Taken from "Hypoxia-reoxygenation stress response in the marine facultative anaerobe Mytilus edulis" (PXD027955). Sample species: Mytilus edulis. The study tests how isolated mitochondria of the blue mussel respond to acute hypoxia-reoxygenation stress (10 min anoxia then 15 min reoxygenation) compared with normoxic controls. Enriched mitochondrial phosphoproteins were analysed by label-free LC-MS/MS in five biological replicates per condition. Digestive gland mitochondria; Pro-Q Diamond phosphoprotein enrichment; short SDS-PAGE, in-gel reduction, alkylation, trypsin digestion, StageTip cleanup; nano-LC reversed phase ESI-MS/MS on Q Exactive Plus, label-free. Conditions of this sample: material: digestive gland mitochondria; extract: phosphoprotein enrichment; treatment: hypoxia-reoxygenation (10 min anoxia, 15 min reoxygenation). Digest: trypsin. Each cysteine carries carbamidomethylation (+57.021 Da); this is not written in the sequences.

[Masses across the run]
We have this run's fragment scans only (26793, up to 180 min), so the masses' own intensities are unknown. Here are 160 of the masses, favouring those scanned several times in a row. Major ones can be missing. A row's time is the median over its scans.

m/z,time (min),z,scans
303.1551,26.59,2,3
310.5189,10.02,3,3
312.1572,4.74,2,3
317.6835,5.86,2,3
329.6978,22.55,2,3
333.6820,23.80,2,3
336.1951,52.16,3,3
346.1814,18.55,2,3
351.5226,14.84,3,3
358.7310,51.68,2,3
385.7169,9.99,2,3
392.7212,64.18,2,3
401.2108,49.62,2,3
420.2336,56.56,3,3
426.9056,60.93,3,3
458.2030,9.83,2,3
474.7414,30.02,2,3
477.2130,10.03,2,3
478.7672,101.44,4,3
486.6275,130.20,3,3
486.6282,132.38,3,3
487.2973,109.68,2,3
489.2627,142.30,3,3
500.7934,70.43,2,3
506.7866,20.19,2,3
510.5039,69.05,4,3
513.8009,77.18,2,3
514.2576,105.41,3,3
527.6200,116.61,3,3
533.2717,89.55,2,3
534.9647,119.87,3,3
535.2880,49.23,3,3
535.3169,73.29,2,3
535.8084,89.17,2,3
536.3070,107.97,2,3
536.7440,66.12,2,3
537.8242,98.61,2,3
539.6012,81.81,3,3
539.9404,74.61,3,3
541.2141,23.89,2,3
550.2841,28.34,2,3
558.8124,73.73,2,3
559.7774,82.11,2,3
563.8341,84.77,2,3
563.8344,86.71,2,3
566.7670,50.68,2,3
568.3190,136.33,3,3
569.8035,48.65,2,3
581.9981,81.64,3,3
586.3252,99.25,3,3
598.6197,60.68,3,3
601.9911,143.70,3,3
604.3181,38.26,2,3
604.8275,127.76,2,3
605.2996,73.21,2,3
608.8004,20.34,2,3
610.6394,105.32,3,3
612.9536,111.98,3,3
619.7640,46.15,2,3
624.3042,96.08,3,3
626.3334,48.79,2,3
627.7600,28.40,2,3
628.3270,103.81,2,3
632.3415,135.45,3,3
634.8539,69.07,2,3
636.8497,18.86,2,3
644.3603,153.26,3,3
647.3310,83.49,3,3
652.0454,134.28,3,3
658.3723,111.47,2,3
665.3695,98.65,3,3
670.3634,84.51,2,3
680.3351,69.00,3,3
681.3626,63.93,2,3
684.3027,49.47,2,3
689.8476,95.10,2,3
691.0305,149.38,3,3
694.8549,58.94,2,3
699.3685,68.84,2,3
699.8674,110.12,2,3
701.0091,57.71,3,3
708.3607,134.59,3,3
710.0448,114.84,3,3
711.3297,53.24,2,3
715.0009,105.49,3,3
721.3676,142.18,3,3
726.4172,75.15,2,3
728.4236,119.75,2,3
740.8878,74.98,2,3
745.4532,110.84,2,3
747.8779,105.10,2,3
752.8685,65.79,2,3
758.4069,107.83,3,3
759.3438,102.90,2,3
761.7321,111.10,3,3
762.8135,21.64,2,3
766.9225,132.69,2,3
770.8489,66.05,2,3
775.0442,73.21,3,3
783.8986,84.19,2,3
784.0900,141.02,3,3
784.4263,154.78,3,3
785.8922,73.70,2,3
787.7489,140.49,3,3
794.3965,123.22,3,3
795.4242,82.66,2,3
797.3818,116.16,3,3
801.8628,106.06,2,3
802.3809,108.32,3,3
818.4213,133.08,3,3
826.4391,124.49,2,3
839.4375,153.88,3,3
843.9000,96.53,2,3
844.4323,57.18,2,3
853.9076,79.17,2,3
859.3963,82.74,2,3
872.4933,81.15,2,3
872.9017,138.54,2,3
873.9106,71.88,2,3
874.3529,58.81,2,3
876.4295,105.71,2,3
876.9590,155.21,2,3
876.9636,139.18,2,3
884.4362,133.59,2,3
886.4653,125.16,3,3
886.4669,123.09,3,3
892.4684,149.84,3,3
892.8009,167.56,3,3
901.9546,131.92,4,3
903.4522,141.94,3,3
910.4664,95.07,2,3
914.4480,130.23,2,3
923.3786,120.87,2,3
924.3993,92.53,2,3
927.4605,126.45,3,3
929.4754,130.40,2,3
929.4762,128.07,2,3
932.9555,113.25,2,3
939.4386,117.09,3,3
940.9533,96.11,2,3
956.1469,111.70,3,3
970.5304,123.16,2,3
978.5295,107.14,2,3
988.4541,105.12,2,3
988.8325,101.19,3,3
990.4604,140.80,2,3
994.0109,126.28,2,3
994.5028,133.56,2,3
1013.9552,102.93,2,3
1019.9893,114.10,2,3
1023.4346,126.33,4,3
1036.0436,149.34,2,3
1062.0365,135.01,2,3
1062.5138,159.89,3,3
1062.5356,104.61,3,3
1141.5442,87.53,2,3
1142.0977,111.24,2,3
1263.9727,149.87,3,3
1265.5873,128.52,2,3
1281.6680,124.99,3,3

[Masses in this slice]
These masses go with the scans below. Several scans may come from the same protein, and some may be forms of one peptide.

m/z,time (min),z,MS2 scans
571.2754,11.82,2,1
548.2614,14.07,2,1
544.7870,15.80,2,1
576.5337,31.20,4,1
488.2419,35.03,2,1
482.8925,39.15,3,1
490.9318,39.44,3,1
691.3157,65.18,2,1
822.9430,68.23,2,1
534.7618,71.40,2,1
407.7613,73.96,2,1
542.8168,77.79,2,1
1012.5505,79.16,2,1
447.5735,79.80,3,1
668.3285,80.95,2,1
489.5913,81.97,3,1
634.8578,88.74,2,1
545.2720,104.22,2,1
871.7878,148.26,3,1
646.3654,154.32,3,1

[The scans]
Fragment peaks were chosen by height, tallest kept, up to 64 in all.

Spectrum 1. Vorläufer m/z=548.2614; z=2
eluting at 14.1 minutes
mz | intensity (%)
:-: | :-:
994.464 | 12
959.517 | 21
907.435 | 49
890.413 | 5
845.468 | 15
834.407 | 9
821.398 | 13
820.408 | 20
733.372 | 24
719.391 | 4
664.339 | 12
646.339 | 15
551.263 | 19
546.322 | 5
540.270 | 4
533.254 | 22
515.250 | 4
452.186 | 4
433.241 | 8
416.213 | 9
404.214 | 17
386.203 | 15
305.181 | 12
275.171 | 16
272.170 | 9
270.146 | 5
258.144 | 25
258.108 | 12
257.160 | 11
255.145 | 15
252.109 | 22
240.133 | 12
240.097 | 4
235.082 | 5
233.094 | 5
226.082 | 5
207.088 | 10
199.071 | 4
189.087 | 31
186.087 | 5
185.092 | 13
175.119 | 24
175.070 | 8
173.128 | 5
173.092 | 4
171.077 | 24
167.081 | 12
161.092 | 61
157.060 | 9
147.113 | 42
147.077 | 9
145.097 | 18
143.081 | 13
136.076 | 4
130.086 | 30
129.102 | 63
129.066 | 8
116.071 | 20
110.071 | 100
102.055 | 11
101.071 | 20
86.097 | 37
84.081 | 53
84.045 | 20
Interpretation: TSSSSLEEQK (confidence 99%)
Peaks accounted for:
mz,ion
84.045,immonium E-H2O
84.081,immonium K-NH3
86.097,immonium L/I
101.071,immonium Q
102.055,immonium E
129.102,y1-H2O+
130.086,y1-NH3+
147.077,internal-SS-CO
147.113,y1+
157.060,internal-SS-H2O
161.092,a2+
171.077,b2-H2O+
175.070,internal-SS
189.087,b2+
257.160,y2-H2O+
258.108,b3-H2O+
258.144,y2-NH3+
275.171,y2+
386.203,y3-H2O+
404.214,y3+
515.250,y4-H2O+
533.254,y4+
646.339,y5+
733.372,y6+
820.408,y7+
890.413,y8-NH3+
907.435,y8+
994.464,y9+
Another precursor seems to contribute: HNAEVLQSAK [z=2] - b2+ 252.109, y3+ 305.181, y4+ 433.241, b4+ 452.186, y5+ 546.322, b6+ 664.339, y8+ 845.468, y9+ 959.517

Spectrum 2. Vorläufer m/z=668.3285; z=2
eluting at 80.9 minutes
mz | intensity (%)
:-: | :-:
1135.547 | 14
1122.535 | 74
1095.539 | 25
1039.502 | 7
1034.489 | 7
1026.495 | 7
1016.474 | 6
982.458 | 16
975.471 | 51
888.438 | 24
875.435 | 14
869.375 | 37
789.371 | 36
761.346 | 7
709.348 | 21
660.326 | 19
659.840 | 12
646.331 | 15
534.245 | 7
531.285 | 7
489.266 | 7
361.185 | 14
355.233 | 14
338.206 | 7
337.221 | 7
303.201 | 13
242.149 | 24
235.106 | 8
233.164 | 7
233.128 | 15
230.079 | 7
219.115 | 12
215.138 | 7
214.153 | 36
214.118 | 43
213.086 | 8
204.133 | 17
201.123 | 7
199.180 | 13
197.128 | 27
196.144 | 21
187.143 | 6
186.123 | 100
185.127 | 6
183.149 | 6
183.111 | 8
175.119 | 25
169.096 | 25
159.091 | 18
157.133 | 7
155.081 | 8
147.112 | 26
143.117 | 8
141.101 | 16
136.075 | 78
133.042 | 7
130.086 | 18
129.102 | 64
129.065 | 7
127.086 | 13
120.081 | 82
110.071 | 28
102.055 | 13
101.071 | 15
Interpretation: NVFSVEEINER (confidence 99%)
Peaks accounted for:
mz,ion
102.055,immonium E
120.081,immonium F
175.119,y1+
186.123,a2+
214.118,b2+
361.185,b3+
531.285,y4+
660.326,y5+
789.371,y6+
888.438,y7+
975.471,y8+
1122.535,y9+
Another precursor seems to contribute: QILICGYGEVGK [z=2] - y1+ 147.112, y2+ 204.133, b2+ 242.149, y3+ 303.201, b3+ 355.233, y5+ 489.266, y7+ 709.348, y8+ 869.375, y9+ 982.458, b9+ 1034.489, y10+ 1095.539

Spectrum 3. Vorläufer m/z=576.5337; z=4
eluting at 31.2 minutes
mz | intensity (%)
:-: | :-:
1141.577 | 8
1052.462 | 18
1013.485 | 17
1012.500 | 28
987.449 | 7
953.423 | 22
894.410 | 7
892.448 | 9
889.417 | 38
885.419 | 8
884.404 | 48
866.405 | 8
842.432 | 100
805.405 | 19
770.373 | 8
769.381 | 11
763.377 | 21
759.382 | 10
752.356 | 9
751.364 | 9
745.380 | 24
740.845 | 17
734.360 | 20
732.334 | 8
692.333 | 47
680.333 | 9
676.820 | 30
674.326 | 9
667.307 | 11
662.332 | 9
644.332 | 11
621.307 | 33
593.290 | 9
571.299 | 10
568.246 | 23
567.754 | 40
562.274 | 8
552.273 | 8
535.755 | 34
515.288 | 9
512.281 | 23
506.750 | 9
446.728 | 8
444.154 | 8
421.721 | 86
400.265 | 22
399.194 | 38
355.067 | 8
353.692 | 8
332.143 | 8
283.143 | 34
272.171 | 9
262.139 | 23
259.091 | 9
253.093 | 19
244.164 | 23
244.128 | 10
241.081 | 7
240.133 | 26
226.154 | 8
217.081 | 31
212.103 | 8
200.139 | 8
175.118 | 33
Interpretation: LAKEEYAEQTQKDQELHDK (confidence 99%)
Peaks accounted for:
mz,ion
244.128,y2-H2O+
262.139,y2+
399.194,y3+
506.750,y8++
512.281,y4+
562.274,y9-NH3++
571.299,b5+
621.307,y10++
676.820,y11-NH3++
734.360,b6+
740.845,y12-H2O++
751.364,y6-H2O+
752.356,y6-NH3+
769.381,y6+
805.405,b7+
866.405,y7-H2O+
884.404,y7+
987.449,y16-NH3++
1012.500,y8+

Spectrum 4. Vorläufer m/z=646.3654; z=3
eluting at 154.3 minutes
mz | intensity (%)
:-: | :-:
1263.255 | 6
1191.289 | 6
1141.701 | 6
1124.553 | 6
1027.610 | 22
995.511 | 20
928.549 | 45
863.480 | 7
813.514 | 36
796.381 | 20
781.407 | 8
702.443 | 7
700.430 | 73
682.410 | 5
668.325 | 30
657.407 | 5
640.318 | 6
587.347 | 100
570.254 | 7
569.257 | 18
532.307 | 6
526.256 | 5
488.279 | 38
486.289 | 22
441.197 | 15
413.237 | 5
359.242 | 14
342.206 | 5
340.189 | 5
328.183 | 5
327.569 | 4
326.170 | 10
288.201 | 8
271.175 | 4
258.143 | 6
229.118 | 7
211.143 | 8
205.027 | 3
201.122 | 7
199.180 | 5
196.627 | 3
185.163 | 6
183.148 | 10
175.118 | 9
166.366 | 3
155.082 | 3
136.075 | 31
Interpretation: GAPIDDQVIVDIIVEAIR as its M+1 isotope (confidence 98%)
Peaks accounted for:
mz,ion
175.118,y1+
183.148,internal-PI-CO
201.122,internal-ID-CO
211.143,internal-PI
229.118,internal-ID
271.175,y2-NH3+
288.201,y2+
326.170,internal-PID
328.183,internal-IVD
342.206,y6-NH3++
359.242,y3+
413.237,internal-IVEA
441.197,internal-PIDD
488.279,y4+
569.257,b6+
587.347,y5+
668.325,internal-PIDDQV
700.430,y6+
796.381,b8+
813.514,y7+
928.549,y8+
1027.610,y9+

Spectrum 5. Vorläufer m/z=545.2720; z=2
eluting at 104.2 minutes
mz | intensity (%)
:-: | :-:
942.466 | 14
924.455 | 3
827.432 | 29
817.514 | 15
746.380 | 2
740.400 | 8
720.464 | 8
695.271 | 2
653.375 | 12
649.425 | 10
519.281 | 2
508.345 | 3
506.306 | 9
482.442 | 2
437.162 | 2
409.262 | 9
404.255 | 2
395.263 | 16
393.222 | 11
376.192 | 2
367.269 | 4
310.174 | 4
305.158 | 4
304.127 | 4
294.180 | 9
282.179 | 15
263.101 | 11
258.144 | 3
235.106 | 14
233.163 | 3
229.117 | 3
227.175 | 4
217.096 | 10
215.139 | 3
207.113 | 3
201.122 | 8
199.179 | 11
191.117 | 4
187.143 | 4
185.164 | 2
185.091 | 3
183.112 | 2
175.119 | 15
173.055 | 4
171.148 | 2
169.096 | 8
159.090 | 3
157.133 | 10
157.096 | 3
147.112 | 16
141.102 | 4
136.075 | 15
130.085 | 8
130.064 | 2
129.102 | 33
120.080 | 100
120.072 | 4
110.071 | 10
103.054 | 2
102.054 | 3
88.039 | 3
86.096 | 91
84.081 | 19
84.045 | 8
Interpretation: FDSSFIAFR (confidence 99%)
Peaks accounted for:
mz,ion
86.096,immonium L/I
88.039,immonium D
120.080,immonium F
175.119,y1+
235.106,a2+
263.101,b2+
305.158,y2-NH3+
376.192,y3-NH3+
393.222,y3+
437.162,b4+
506.306,y4+
653.375,y5+
740.400,y6+
827.432,y7+
924.455,y8-H2O+
942.466,y8+

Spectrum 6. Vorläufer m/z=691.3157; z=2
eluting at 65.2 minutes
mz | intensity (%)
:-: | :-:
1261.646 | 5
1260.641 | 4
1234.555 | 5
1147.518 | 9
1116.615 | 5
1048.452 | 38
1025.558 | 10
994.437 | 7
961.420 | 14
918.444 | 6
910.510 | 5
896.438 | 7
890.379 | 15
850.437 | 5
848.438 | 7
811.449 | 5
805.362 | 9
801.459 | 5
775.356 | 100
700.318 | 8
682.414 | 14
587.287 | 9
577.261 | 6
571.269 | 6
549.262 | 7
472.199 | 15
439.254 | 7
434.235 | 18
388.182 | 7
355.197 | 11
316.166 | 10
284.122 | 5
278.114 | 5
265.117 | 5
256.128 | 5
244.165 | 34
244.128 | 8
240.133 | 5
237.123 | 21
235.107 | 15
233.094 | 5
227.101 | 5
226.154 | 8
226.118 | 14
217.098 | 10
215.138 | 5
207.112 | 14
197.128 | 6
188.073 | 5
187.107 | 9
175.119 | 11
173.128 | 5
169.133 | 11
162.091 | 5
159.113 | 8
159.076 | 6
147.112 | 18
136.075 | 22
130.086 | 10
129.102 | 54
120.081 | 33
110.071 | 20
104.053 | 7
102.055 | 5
Interpretation: FSVSADPEDATSR (confidence 99%)
Peaks accounted for:
mz,ion
102.055,immonium E
120.081,immonium F
175.119,y1+
207.112,a2+
217.098,b2-H2O+
235.107,b2+
284.122,internal-ADP
316.166,b3-H2O+
388.182,y7++
434.235,y4+
549.262,y5+
775.356,y7+
890.379,y8+
961.420,y9+
1048.452,y10+
1147.518,y11+
1234.555,y12+

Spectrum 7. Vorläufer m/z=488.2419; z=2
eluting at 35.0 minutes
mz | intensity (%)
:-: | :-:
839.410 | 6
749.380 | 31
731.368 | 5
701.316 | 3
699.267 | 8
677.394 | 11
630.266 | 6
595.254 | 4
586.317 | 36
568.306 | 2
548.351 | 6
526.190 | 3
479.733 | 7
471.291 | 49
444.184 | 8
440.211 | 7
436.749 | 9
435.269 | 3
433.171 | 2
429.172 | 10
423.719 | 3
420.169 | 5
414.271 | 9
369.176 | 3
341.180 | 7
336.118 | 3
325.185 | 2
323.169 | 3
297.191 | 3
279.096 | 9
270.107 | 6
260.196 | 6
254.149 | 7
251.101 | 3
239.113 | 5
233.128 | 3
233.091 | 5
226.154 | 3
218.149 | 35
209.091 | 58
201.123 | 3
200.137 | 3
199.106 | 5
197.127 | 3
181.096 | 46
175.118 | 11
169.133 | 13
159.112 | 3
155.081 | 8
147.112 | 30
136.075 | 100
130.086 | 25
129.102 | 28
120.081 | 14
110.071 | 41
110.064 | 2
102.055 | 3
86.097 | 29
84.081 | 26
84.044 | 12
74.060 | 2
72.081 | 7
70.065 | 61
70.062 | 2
Interpretation: EPYDGPVAK (confidence 99%)
Peaks accounted for:
mz,ion
70.065,immonium P
72.081,immonium V
84.044,immonium E-H2O
84.081,immonium K-NH3
102.055,a1+
129.102,y1-H2O+
130.086,y1-NH3+
136.075,immonium Y
147.112,y1+
155.081,internal-GP
169.133,internal-PV-CO
197.127,internal-PV
199.106,a2+
200.137,y2-H2O+
201.123,y2-NH3+
209.091,b2-H2O+
218.149,y2+
251.101,internal-YD-CO
254.149,internal-GPV
270.107,internal-DGP
279.096,internal-YD
325.185,internal-GPVA
336.118,internal-YDG
369.176,internal-DGPV
414.271,y4+
423.719,y8++
433.171,internal-PYDG
471.291,y5+
568.306,y6-H2O+
586.317,y6+
731.368,y7-H2O+
749.380,y7+

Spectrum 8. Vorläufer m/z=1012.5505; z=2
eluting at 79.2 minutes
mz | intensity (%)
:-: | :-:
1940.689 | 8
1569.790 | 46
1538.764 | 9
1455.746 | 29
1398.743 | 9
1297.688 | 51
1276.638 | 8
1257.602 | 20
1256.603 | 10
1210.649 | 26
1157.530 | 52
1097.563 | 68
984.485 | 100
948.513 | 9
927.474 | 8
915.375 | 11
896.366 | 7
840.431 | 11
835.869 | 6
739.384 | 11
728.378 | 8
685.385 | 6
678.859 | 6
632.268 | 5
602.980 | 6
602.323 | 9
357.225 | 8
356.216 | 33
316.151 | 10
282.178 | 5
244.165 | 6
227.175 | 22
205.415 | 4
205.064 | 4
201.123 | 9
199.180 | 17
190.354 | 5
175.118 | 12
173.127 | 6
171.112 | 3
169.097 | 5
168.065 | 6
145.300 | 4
Interpretation: ILEVNGTSLIGSTHQEAVR (confidence 90%)
Peaks accounted for:
mz,ion
171.112,internal-IG
173.127,internal-SL-CO
175.118,y1+
199.180,a2+
201.123,internal-SL
227.175,b2+
356.216,b3+
602.323,y5+
728.378,y14++
739.384,y6+
840.431,y7+
984.485,y9+
1097.563,y10+
1210.649,y11+
1297.688,y12+
1398.743,y13+
1455.746,y14+
1569.790,y15+

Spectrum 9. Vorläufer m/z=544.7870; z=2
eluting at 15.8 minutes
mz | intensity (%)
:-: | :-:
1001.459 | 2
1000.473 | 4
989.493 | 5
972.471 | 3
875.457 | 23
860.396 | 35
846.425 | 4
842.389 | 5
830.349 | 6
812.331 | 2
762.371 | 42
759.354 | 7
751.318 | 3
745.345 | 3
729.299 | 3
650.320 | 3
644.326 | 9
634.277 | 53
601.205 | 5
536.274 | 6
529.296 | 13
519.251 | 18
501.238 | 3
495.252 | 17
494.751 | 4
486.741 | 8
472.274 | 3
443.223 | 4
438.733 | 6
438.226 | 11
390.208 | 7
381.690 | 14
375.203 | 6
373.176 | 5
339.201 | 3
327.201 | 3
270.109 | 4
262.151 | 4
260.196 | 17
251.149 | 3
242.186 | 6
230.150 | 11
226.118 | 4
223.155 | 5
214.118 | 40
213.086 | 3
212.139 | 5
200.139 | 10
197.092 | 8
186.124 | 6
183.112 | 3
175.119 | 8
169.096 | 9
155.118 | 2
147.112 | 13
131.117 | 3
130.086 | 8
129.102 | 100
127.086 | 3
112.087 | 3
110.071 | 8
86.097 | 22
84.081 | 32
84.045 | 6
Interpretation: VNLKDEQSR (confidence 99%)
Peaks accounted for:
mz,ion
84.045,immonium E-H2O
84.081,immonium K-NH3
86.097,immonium L/I
112.087,immonium R-NH3
175.119,y1+
186.124,a2+
197.092,b2-NH3+
214.118,b2+
242.186,internal-LK
262.151,y2+
327.201,b3+
381.690,y6++
390.208,y3+
438.226,y7++
486.741,y8-NH3++
495.252,y8++
501.238,y4-H2O+
519.251,y4+
536.274,parent-NH3++
634.277,y5+
745.345,y6-NH3+
762.371,y6+
875.457,y7+
972.471,y8-NH3+
989.493,y8+

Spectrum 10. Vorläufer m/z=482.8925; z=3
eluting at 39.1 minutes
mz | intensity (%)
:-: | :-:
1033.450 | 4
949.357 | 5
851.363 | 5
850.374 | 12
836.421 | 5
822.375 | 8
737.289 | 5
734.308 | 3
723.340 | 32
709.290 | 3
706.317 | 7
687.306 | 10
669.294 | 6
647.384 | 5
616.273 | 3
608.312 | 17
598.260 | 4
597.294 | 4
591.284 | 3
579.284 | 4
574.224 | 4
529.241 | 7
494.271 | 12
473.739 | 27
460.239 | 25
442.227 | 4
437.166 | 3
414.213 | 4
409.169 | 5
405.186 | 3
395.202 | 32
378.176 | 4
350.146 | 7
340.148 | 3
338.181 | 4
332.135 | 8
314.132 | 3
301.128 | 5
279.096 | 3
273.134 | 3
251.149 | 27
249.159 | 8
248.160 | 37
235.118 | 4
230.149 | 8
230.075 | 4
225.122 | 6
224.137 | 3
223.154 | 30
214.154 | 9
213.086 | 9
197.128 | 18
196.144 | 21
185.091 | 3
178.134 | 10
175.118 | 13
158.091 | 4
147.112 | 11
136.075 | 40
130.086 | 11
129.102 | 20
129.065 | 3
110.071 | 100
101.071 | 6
Interpretation: HLYDSAYHPDTK (confidence 99%)
Peaks accounted for:
mz,ion
110.071,immonium H
129.102,y1-H2O+
130.086,y1-NH3+
136.075,immonium Y
147.112,y1+
185.091,internal-PD-CO
213.086,internal-PD
223.154,a2+
230.149,y2-H2O+
235.118,internal-HP
248.160,y2+
251.149,b2+
273.134,internal-YH-CO
279.096,internal-YD
301.128,internal-YH
314.132,internal-PDT
350.146,internal-HPD
414.213,b3+
437.166,internal-YDSA
442.227,y4-H2O+
460.239,y4+
529.241,b4+
579.284,y5-H2O+
597.294,y5+
598.260,b5-H2O+
616.273,b5+
669.294,b6-H2O+
687.306,b6+
822.375,a7+
850.374,b7+
1033.450,y9+

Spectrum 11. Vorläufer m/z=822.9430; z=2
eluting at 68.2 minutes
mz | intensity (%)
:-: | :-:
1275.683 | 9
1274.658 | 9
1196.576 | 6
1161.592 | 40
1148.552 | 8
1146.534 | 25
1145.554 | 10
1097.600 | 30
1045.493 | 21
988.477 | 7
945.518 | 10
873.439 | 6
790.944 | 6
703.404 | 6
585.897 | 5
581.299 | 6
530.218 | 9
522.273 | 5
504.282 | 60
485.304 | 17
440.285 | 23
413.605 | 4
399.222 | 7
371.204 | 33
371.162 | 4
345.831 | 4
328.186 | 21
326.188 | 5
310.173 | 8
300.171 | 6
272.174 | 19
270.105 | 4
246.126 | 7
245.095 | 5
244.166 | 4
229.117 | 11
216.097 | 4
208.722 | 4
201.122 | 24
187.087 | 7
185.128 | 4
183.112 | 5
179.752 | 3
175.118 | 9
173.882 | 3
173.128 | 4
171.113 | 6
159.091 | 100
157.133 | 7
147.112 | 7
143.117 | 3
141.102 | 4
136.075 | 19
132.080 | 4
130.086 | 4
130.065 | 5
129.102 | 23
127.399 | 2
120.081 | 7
Interpretation: ALWLSENQAKPM[Oxidation]LK (confidence 99%)
Peaks accounted for:
mz,ion
129.102,y1-H2O+
130.086,y1-NH3+
147.112,y1+
157.133,a2+
159.091,immonium W
185.128,b2+
371.204,b3+
440.285,y4-CH4SO+
504.282,y4+
581.299,y10++
703.404,y6+
790.944,parent-CH4SO++
945.518,y8+
1161.592,y10+
1274.658,y11+

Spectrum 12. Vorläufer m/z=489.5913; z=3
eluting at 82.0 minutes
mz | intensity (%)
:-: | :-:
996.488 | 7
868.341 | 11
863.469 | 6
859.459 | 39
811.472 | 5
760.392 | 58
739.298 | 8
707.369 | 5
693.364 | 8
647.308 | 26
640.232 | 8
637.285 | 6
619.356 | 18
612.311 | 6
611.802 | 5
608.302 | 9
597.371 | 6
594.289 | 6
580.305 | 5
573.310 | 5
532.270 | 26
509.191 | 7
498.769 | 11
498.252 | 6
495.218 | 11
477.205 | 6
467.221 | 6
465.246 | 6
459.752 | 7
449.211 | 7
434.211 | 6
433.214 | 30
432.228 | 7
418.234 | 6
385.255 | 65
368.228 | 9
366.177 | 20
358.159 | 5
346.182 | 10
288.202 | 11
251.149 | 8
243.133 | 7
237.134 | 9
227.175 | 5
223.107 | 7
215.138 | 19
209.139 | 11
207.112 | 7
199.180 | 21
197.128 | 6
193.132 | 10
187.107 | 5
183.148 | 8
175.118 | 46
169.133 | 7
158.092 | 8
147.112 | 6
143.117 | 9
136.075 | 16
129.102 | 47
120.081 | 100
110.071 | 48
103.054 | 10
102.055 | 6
Interpretation: LEDLHVLDVSGNR (confidence 99%)
Peaks accounted for:
mz,ion
102.055,immonium E
110.071,immonium H
158.092,y1-NH3+
175.118,y1+
215.138,a2+
243.133,b2+
346.182,y3+
358.159,b3+
366.177,internal-DLH
433.214,y4+
465.246,internal-DLHV
495.218,internal-EDLH
580.305,a5+
608.302,b5+
647.308,y6+
707.369,b6+
760.392,y7+
859.459,y8+

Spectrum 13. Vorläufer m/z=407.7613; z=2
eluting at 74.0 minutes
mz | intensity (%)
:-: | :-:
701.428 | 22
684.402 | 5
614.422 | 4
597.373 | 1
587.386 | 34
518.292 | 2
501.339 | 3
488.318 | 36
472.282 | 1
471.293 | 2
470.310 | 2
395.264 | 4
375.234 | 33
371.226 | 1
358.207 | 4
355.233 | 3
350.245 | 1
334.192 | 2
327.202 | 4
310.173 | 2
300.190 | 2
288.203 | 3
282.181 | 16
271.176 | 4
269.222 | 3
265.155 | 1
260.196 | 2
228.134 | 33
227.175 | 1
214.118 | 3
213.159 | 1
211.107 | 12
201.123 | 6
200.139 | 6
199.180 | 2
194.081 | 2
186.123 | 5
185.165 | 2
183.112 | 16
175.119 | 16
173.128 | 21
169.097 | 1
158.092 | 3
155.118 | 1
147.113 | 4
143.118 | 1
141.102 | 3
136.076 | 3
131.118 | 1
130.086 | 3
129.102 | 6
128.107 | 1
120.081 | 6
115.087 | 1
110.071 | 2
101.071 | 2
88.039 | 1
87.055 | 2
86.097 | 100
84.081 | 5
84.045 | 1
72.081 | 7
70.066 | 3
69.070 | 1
Interpretation: LNVLSLR (confidence 98%)
Peaks accounted for:
mz,ion
72.081,immonium V
86.097,immonium L/I
87.055,immonium N
158.092,y1-NH3+
173.128,internal-LS-CO
175.119,y1+
183.112,internal-LS-H2O
185.165,internal-VL-CO
186.123,internal-NV-CO
200.139,a2+
201.123,internal-LS
211.107,b2-NH3+
213.159,internal-VL
214.118,internal-NV
228.134,b2+
271.176,y2-NH3+
282.181,internal-VLS-H2O
288.203,y2+
300.190,internal-VLS
310.173,b3-NH3+
327.202,b3+
358.207,y3-NH3+
375.234,y3+
470.310,y4-H2O+
471.293,y4-NH3+
488.318,y4+
587.386,y5+
684.402,y6-NH3+
701.428,y6+

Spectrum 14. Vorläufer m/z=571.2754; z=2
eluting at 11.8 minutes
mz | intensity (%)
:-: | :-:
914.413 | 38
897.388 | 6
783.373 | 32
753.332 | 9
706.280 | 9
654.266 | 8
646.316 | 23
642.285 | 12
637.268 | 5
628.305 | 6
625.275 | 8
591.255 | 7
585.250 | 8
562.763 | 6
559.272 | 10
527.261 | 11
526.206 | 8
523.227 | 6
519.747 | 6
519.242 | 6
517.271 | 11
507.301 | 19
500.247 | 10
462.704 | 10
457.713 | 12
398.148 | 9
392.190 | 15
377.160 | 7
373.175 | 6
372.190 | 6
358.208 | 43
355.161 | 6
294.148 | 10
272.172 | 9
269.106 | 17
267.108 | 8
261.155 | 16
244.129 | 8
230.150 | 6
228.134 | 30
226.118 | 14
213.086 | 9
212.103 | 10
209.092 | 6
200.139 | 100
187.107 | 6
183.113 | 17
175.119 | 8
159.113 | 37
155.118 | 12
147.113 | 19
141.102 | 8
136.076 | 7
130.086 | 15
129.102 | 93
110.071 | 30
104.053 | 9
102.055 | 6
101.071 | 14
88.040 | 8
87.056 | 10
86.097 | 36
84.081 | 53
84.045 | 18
Interpretation: NIMHEQQNK (confidence 99%)
Peaks accounted for:
mz,ion
84.045,immonium E-H2O
84.081,immonium K-NH3
86.097,immonium L/I
87.056,a1+
101.071,immonium Q
102.055,immonium E
104.053,immonium M
110.071,immonium H
129.102,y1-H2O+
130.086,y1-NH3+
147.113,y1+
200.139,a2+
228.134,b2+
244.129,y2-NH3+
261.155,y2+
267.108,internal-HE
269.106,internal-MH
372.190,y3-NH3+
392.190,y6++
398.148,internal-MHE
457.713,y7++
500.247,y4-NH3+
517.271,y4+
523.227,internal-HEQQ
526.206,internal-MHEQ
562.763,parent-NH3++
625.275,b5+
628.305,y5-H2O+
646.316,y5+
753.332,b6+
783.373,y6+
897.388,y7-NH3+
914.413,y7+

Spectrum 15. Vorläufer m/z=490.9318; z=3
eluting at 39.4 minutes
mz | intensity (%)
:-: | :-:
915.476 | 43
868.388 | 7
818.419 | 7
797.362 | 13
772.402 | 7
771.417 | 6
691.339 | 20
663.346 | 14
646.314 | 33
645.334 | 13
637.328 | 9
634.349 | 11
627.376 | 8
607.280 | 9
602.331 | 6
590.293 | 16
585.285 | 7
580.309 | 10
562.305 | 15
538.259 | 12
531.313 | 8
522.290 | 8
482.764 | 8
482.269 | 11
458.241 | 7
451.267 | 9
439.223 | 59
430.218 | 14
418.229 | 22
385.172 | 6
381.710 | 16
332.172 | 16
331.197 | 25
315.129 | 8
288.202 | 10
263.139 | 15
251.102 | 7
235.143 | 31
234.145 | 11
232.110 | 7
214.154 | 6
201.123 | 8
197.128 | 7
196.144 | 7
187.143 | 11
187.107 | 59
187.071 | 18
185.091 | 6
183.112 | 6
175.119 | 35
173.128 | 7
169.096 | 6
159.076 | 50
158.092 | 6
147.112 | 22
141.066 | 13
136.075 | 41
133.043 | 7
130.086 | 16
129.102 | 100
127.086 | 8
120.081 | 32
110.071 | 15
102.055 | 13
Interpretation: DAQIKPGTEISPSK (confidence 99%)
Peaks accounted for:
mz,ion
102.055,immonium E
129.102,y1-H2O+
130.086,y1-NH3+
147.112,y1+
159.076,a2+
187.071,b2+
234.145,y2+
315.129,b3+
331.197,y3+
385.172,internal-PGTE
418.229,y4+
458.241,y9++
522.290,y10++
531.313,y5+
585.285,internal-PGTEIS
634.349,y12-NH3++
818.419,y8+
915.476,y9+

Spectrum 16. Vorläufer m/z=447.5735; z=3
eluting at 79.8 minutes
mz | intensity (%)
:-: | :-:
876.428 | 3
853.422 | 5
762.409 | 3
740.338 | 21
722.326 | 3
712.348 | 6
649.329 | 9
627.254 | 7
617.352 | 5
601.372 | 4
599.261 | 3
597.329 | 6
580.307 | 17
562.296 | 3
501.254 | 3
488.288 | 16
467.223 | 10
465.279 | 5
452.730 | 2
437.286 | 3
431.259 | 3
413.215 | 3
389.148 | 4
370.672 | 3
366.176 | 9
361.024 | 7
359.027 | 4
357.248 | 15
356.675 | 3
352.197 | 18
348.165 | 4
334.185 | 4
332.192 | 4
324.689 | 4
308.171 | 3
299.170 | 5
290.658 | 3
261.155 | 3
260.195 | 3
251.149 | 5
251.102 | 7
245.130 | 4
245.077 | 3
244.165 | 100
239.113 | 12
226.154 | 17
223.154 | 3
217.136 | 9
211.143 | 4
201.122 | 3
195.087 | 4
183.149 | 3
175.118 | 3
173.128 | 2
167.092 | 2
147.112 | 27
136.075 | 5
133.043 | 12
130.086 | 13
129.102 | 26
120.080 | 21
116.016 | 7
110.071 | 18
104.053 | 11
Interpretation: LTHLDCLMLPK (confidence 99%)
Peaks accounted for:
mz,ion
104.053,immonium M
110.071,immonium H
129.102,y1-H2O+
130.086,y1-NH3+
133.043,immonium C(cam)
147.112,y1+
183.149,internal-LP-CO
211.143,internal-LP
217.136,internal-LM-CO
223.154,internal-HL-CO
226.154,y2-H2O+
239.113,internal-TH
244.165,y2+
245.130,internal-LM
251.149,internal-HL
290.658,b5++
334.185,b3-H2O+
352.197,b3+
357.248,y3+
366.176,internal-HLD
370.672,b6++
389.148,internal-LDC
437.286,a4+
465.279,b4+
467.223,internal-THLD
488.288,y4+
562.296,b5-H2O+
580.307,b5+
601.372,y5+
722.326,b6-H2O+
740.338,b6+
853.422,b7+
876.428,y7+

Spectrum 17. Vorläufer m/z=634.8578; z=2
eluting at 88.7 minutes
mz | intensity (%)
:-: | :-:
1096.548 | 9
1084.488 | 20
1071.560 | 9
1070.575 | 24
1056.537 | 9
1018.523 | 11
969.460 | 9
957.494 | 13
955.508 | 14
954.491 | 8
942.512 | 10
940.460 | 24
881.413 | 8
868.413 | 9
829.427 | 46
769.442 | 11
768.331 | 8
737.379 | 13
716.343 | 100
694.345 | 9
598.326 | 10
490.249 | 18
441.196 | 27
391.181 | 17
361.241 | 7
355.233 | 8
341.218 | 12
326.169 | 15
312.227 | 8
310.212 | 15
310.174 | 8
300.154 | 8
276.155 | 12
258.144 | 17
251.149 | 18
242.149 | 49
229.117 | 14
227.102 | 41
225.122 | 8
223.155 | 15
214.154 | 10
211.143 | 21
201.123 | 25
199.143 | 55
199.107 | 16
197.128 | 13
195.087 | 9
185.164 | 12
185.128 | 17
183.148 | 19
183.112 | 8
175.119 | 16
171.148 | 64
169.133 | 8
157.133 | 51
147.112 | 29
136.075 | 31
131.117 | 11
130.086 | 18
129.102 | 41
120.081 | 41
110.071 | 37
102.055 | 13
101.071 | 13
Interpretation: VVIQLPEVDEK (confidence 99%)
Peaks accounted for:
mz,ion
101.071,immonium Q
102.055,immonium E
129.102,y1-H2O+
130.086,y1-NH3+
147.112,y1+
171.148,a2+
199.143,b2+
258.144,y2-H2O+
276.155,y2+
312.227,b3+
326.169,internal-PEV
341.218,internal-VIQ
355.233,internal-IQL
391.181,y3+
441.196,internal-PEVD
490.249,y4+
716.343,y6+
829.427,y7+
940.460,y8-NH3+
957.494,y8+
1070.575,y9+

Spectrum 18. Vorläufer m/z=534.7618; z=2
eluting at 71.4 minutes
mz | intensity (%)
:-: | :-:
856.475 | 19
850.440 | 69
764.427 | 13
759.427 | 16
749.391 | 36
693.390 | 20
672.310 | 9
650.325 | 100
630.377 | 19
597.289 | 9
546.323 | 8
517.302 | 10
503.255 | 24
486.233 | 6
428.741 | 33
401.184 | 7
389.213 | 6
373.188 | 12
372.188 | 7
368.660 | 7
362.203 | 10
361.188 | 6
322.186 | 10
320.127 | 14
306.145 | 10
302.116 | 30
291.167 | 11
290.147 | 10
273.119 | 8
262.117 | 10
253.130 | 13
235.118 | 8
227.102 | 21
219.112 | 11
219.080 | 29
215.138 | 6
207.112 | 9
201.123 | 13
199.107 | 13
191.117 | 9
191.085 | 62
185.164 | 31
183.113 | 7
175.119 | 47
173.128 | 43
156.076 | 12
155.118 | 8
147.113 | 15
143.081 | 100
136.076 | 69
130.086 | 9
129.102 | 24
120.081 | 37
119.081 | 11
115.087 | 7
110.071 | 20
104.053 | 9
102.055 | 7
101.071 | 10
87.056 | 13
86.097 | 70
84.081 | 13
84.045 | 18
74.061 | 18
Interpretation: SMTVFNVDR (confidence 99%)
Peaks accounted for:
mz,ion
74.061,immonium T
87.056,immonium N
104.053,immonium M
120.081,immonium F
175.119,y1+
191.085,a2+
219.080,b2+
273.119,y2-NH3+
290.147,y2+
302.116,b3-H2O+
320.127,b3+
361.188,internal-VFN
372.188,y3-NH3+
389.213,y3+
401.184,b4-H2O+
486.233,y4-NH3+
503.255,y4+
650.325,y5+
749.391,y6+
850.440,y7+

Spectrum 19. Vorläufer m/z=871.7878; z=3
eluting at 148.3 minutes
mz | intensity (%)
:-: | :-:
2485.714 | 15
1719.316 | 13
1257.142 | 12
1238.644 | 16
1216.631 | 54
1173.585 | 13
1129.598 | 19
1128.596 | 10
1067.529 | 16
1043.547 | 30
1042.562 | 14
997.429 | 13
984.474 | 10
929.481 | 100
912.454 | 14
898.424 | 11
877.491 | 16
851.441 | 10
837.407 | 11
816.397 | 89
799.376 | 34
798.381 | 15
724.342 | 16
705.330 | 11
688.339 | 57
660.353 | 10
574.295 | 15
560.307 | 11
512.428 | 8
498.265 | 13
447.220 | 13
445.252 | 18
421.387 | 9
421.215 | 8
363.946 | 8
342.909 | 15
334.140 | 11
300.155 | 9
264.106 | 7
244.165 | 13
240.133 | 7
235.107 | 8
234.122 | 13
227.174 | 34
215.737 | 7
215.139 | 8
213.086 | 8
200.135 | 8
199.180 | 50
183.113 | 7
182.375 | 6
Interpretation: LIFDAYQTATGTLSSILQNEQAAR as its M+2 isotope (confidence 90%)
Peaks accounted for:
mz,ion
199.180,a2+
215.139,internal-TL
227.174,b2+
235.107,internal-AY
334.140,internal-FDA
445.252,y4+
560.307,b5+
574.295,y5+
688.339,y6+
798.381,y7-H2O+
799.376,y7-NH3+
816.397,y7+
912.454,y8-NH3+
929.481,y8+
1042.562,y9+
1129.598,y10+
1216.631,y11+

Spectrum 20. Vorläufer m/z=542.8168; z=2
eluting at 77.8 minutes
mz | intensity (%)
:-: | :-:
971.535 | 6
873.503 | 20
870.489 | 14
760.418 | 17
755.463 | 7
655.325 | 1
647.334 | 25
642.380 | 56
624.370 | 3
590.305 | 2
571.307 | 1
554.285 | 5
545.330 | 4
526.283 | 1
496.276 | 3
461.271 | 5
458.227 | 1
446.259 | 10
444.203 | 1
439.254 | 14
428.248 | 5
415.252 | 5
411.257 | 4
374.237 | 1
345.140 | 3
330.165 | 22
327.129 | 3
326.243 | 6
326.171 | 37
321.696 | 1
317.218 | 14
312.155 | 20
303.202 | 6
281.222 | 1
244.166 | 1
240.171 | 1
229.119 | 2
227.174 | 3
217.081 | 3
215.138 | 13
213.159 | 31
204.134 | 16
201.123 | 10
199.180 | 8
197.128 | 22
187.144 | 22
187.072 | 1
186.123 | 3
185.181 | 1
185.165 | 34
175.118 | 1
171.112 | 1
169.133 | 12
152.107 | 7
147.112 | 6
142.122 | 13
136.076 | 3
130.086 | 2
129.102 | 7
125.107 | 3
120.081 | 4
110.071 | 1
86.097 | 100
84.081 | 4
Interpretation: LTDIPVEIGK (confidence 99%)
Peaks accounted for:
mz,ion
84.081,immonium K-NH3
86.097,immonium L/I
129.102,y1-H2O+
130.086,y1-NH3+
147.112,y1+
171.112,internal-IG
186.123,y2-H2O+
187.144,a2+
197.128,b2-H2O+
201.123,internal-DI-CO
204.134,y2+
215.138,b2+
217.081,internal-TD
229.119,internal-DI
312.155,b3-H2O+
317.218,y3+
321.696,y6++
326.171,internal-DIP
330.165,b3+
428.248,y4-H2O+
439.254,internal-IPVE
446.259,y4+
496.276,internal-PVEIG
545.330,y5+
624.370,y6-H2O+
642.380,y6+
755.463,y7+
870.489,y8+
971.535,y9+
Another precursor seems to contribute: LVLLGESAVGK [z=2] - b2+ 213.159, y3+ 303.202, b3+ 326.243, y4+ 374.237, y5+ 461.271, y7+ 647.334, y8+ 760.418, y9+ 873.503

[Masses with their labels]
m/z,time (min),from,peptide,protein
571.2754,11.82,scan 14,NIMHEQQNK,SCRIB (A0A8S3Q6B9)
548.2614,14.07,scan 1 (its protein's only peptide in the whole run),TSSSSLEEQK,Uncharacterized protein (A0A8S3VFN7) (rests on one peptide)
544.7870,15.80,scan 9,VNLKDEQSR,SCRIB (A0A8S3Q6B9)
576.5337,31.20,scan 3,LAKEEYAEQTQKDQELHDK,Sperm flagellar protein 2 (A0A8S3S1H1)
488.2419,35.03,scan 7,EPYDGPVAK,dihydropyrimidinase (A0A8S3SMY3)
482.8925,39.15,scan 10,HLYDSAYHPDTK,Sidoreflexin (A0A8S3UQR7)
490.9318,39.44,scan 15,DAQIKPGTEISPSK,SCRIB (A0A8S3Q6B9)
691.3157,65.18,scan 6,FSVSADPEDATSR,Sperm flagellar protein 2 (A0A8S3S1H1)
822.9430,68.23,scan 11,ALWLSENQAKPM[Oxidation]LK,SCRIB (A0A8S3Q6B9)
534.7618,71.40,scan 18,SMTVFNVDR,SCRIB (A0A8S3Q6B9)
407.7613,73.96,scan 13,LNVLSLR,SCRIB (A0A8S3Q6B9)
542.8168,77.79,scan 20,LTDIPVEIGK,SCRIB (A0A8S3Q6B9)
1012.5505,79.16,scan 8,ILEVNGTSLIGSTHQEAVR,SCRIB (A0A8S3Q6B9)
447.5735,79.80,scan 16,LTHLDCLMLPK,CLIC2 (A0A8S3T1F6)
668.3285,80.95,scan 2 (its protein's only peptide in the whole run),NVFSVEEINER,Uncharacterized protein (A0A8S3SNI6) (rests on one peptide)
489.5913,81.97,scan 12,LEDLHVLDVSGNR,SCRIB (A0A8S3Q6B9)
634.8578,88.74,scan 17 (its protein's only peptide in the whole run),VVIQLPEVDEK,Uncharacterized protein (A0A8S3T7F4) (rests on one peptide)
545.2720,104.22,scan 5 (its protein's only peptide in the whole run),FDSSFIAFR,SNX10_11 (A0A8S3VQ45) (rests on one peptide)
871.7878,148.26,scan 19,LIFDAYQTATGTLSSILQNEQAAR as its M+2 isotope,Sperm flagellar protein 2 (A0A8S3S1H1)
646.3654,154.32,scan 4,GAPIDDQVIVDIIVEAIR as its M+1 isotope,Sperm flagellar protein 2 (A0A8S3S1H1)

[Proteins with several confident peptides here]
- Scans 3, 4, 6 and 19: 4 peptides of Sperm flagellar protein 2 (MEDL_24799, A0A8S3S1H1). These scans cover residues 402-420, 694-711, 1347-1370 and 1794-1806 of its 1870 residues.
- Scans 8, 9, 11, 12, 13, 14, 15, 18 and 20: 9 peptides of SCRIB (MEDL_5101, A0A8S3Q6B9). These scans cover residues 238-246, 249-258, 262-268, 282-294, 309-322, 601-609, 988-996, 1176-1194 and 1277-1290 of its 1751 residues.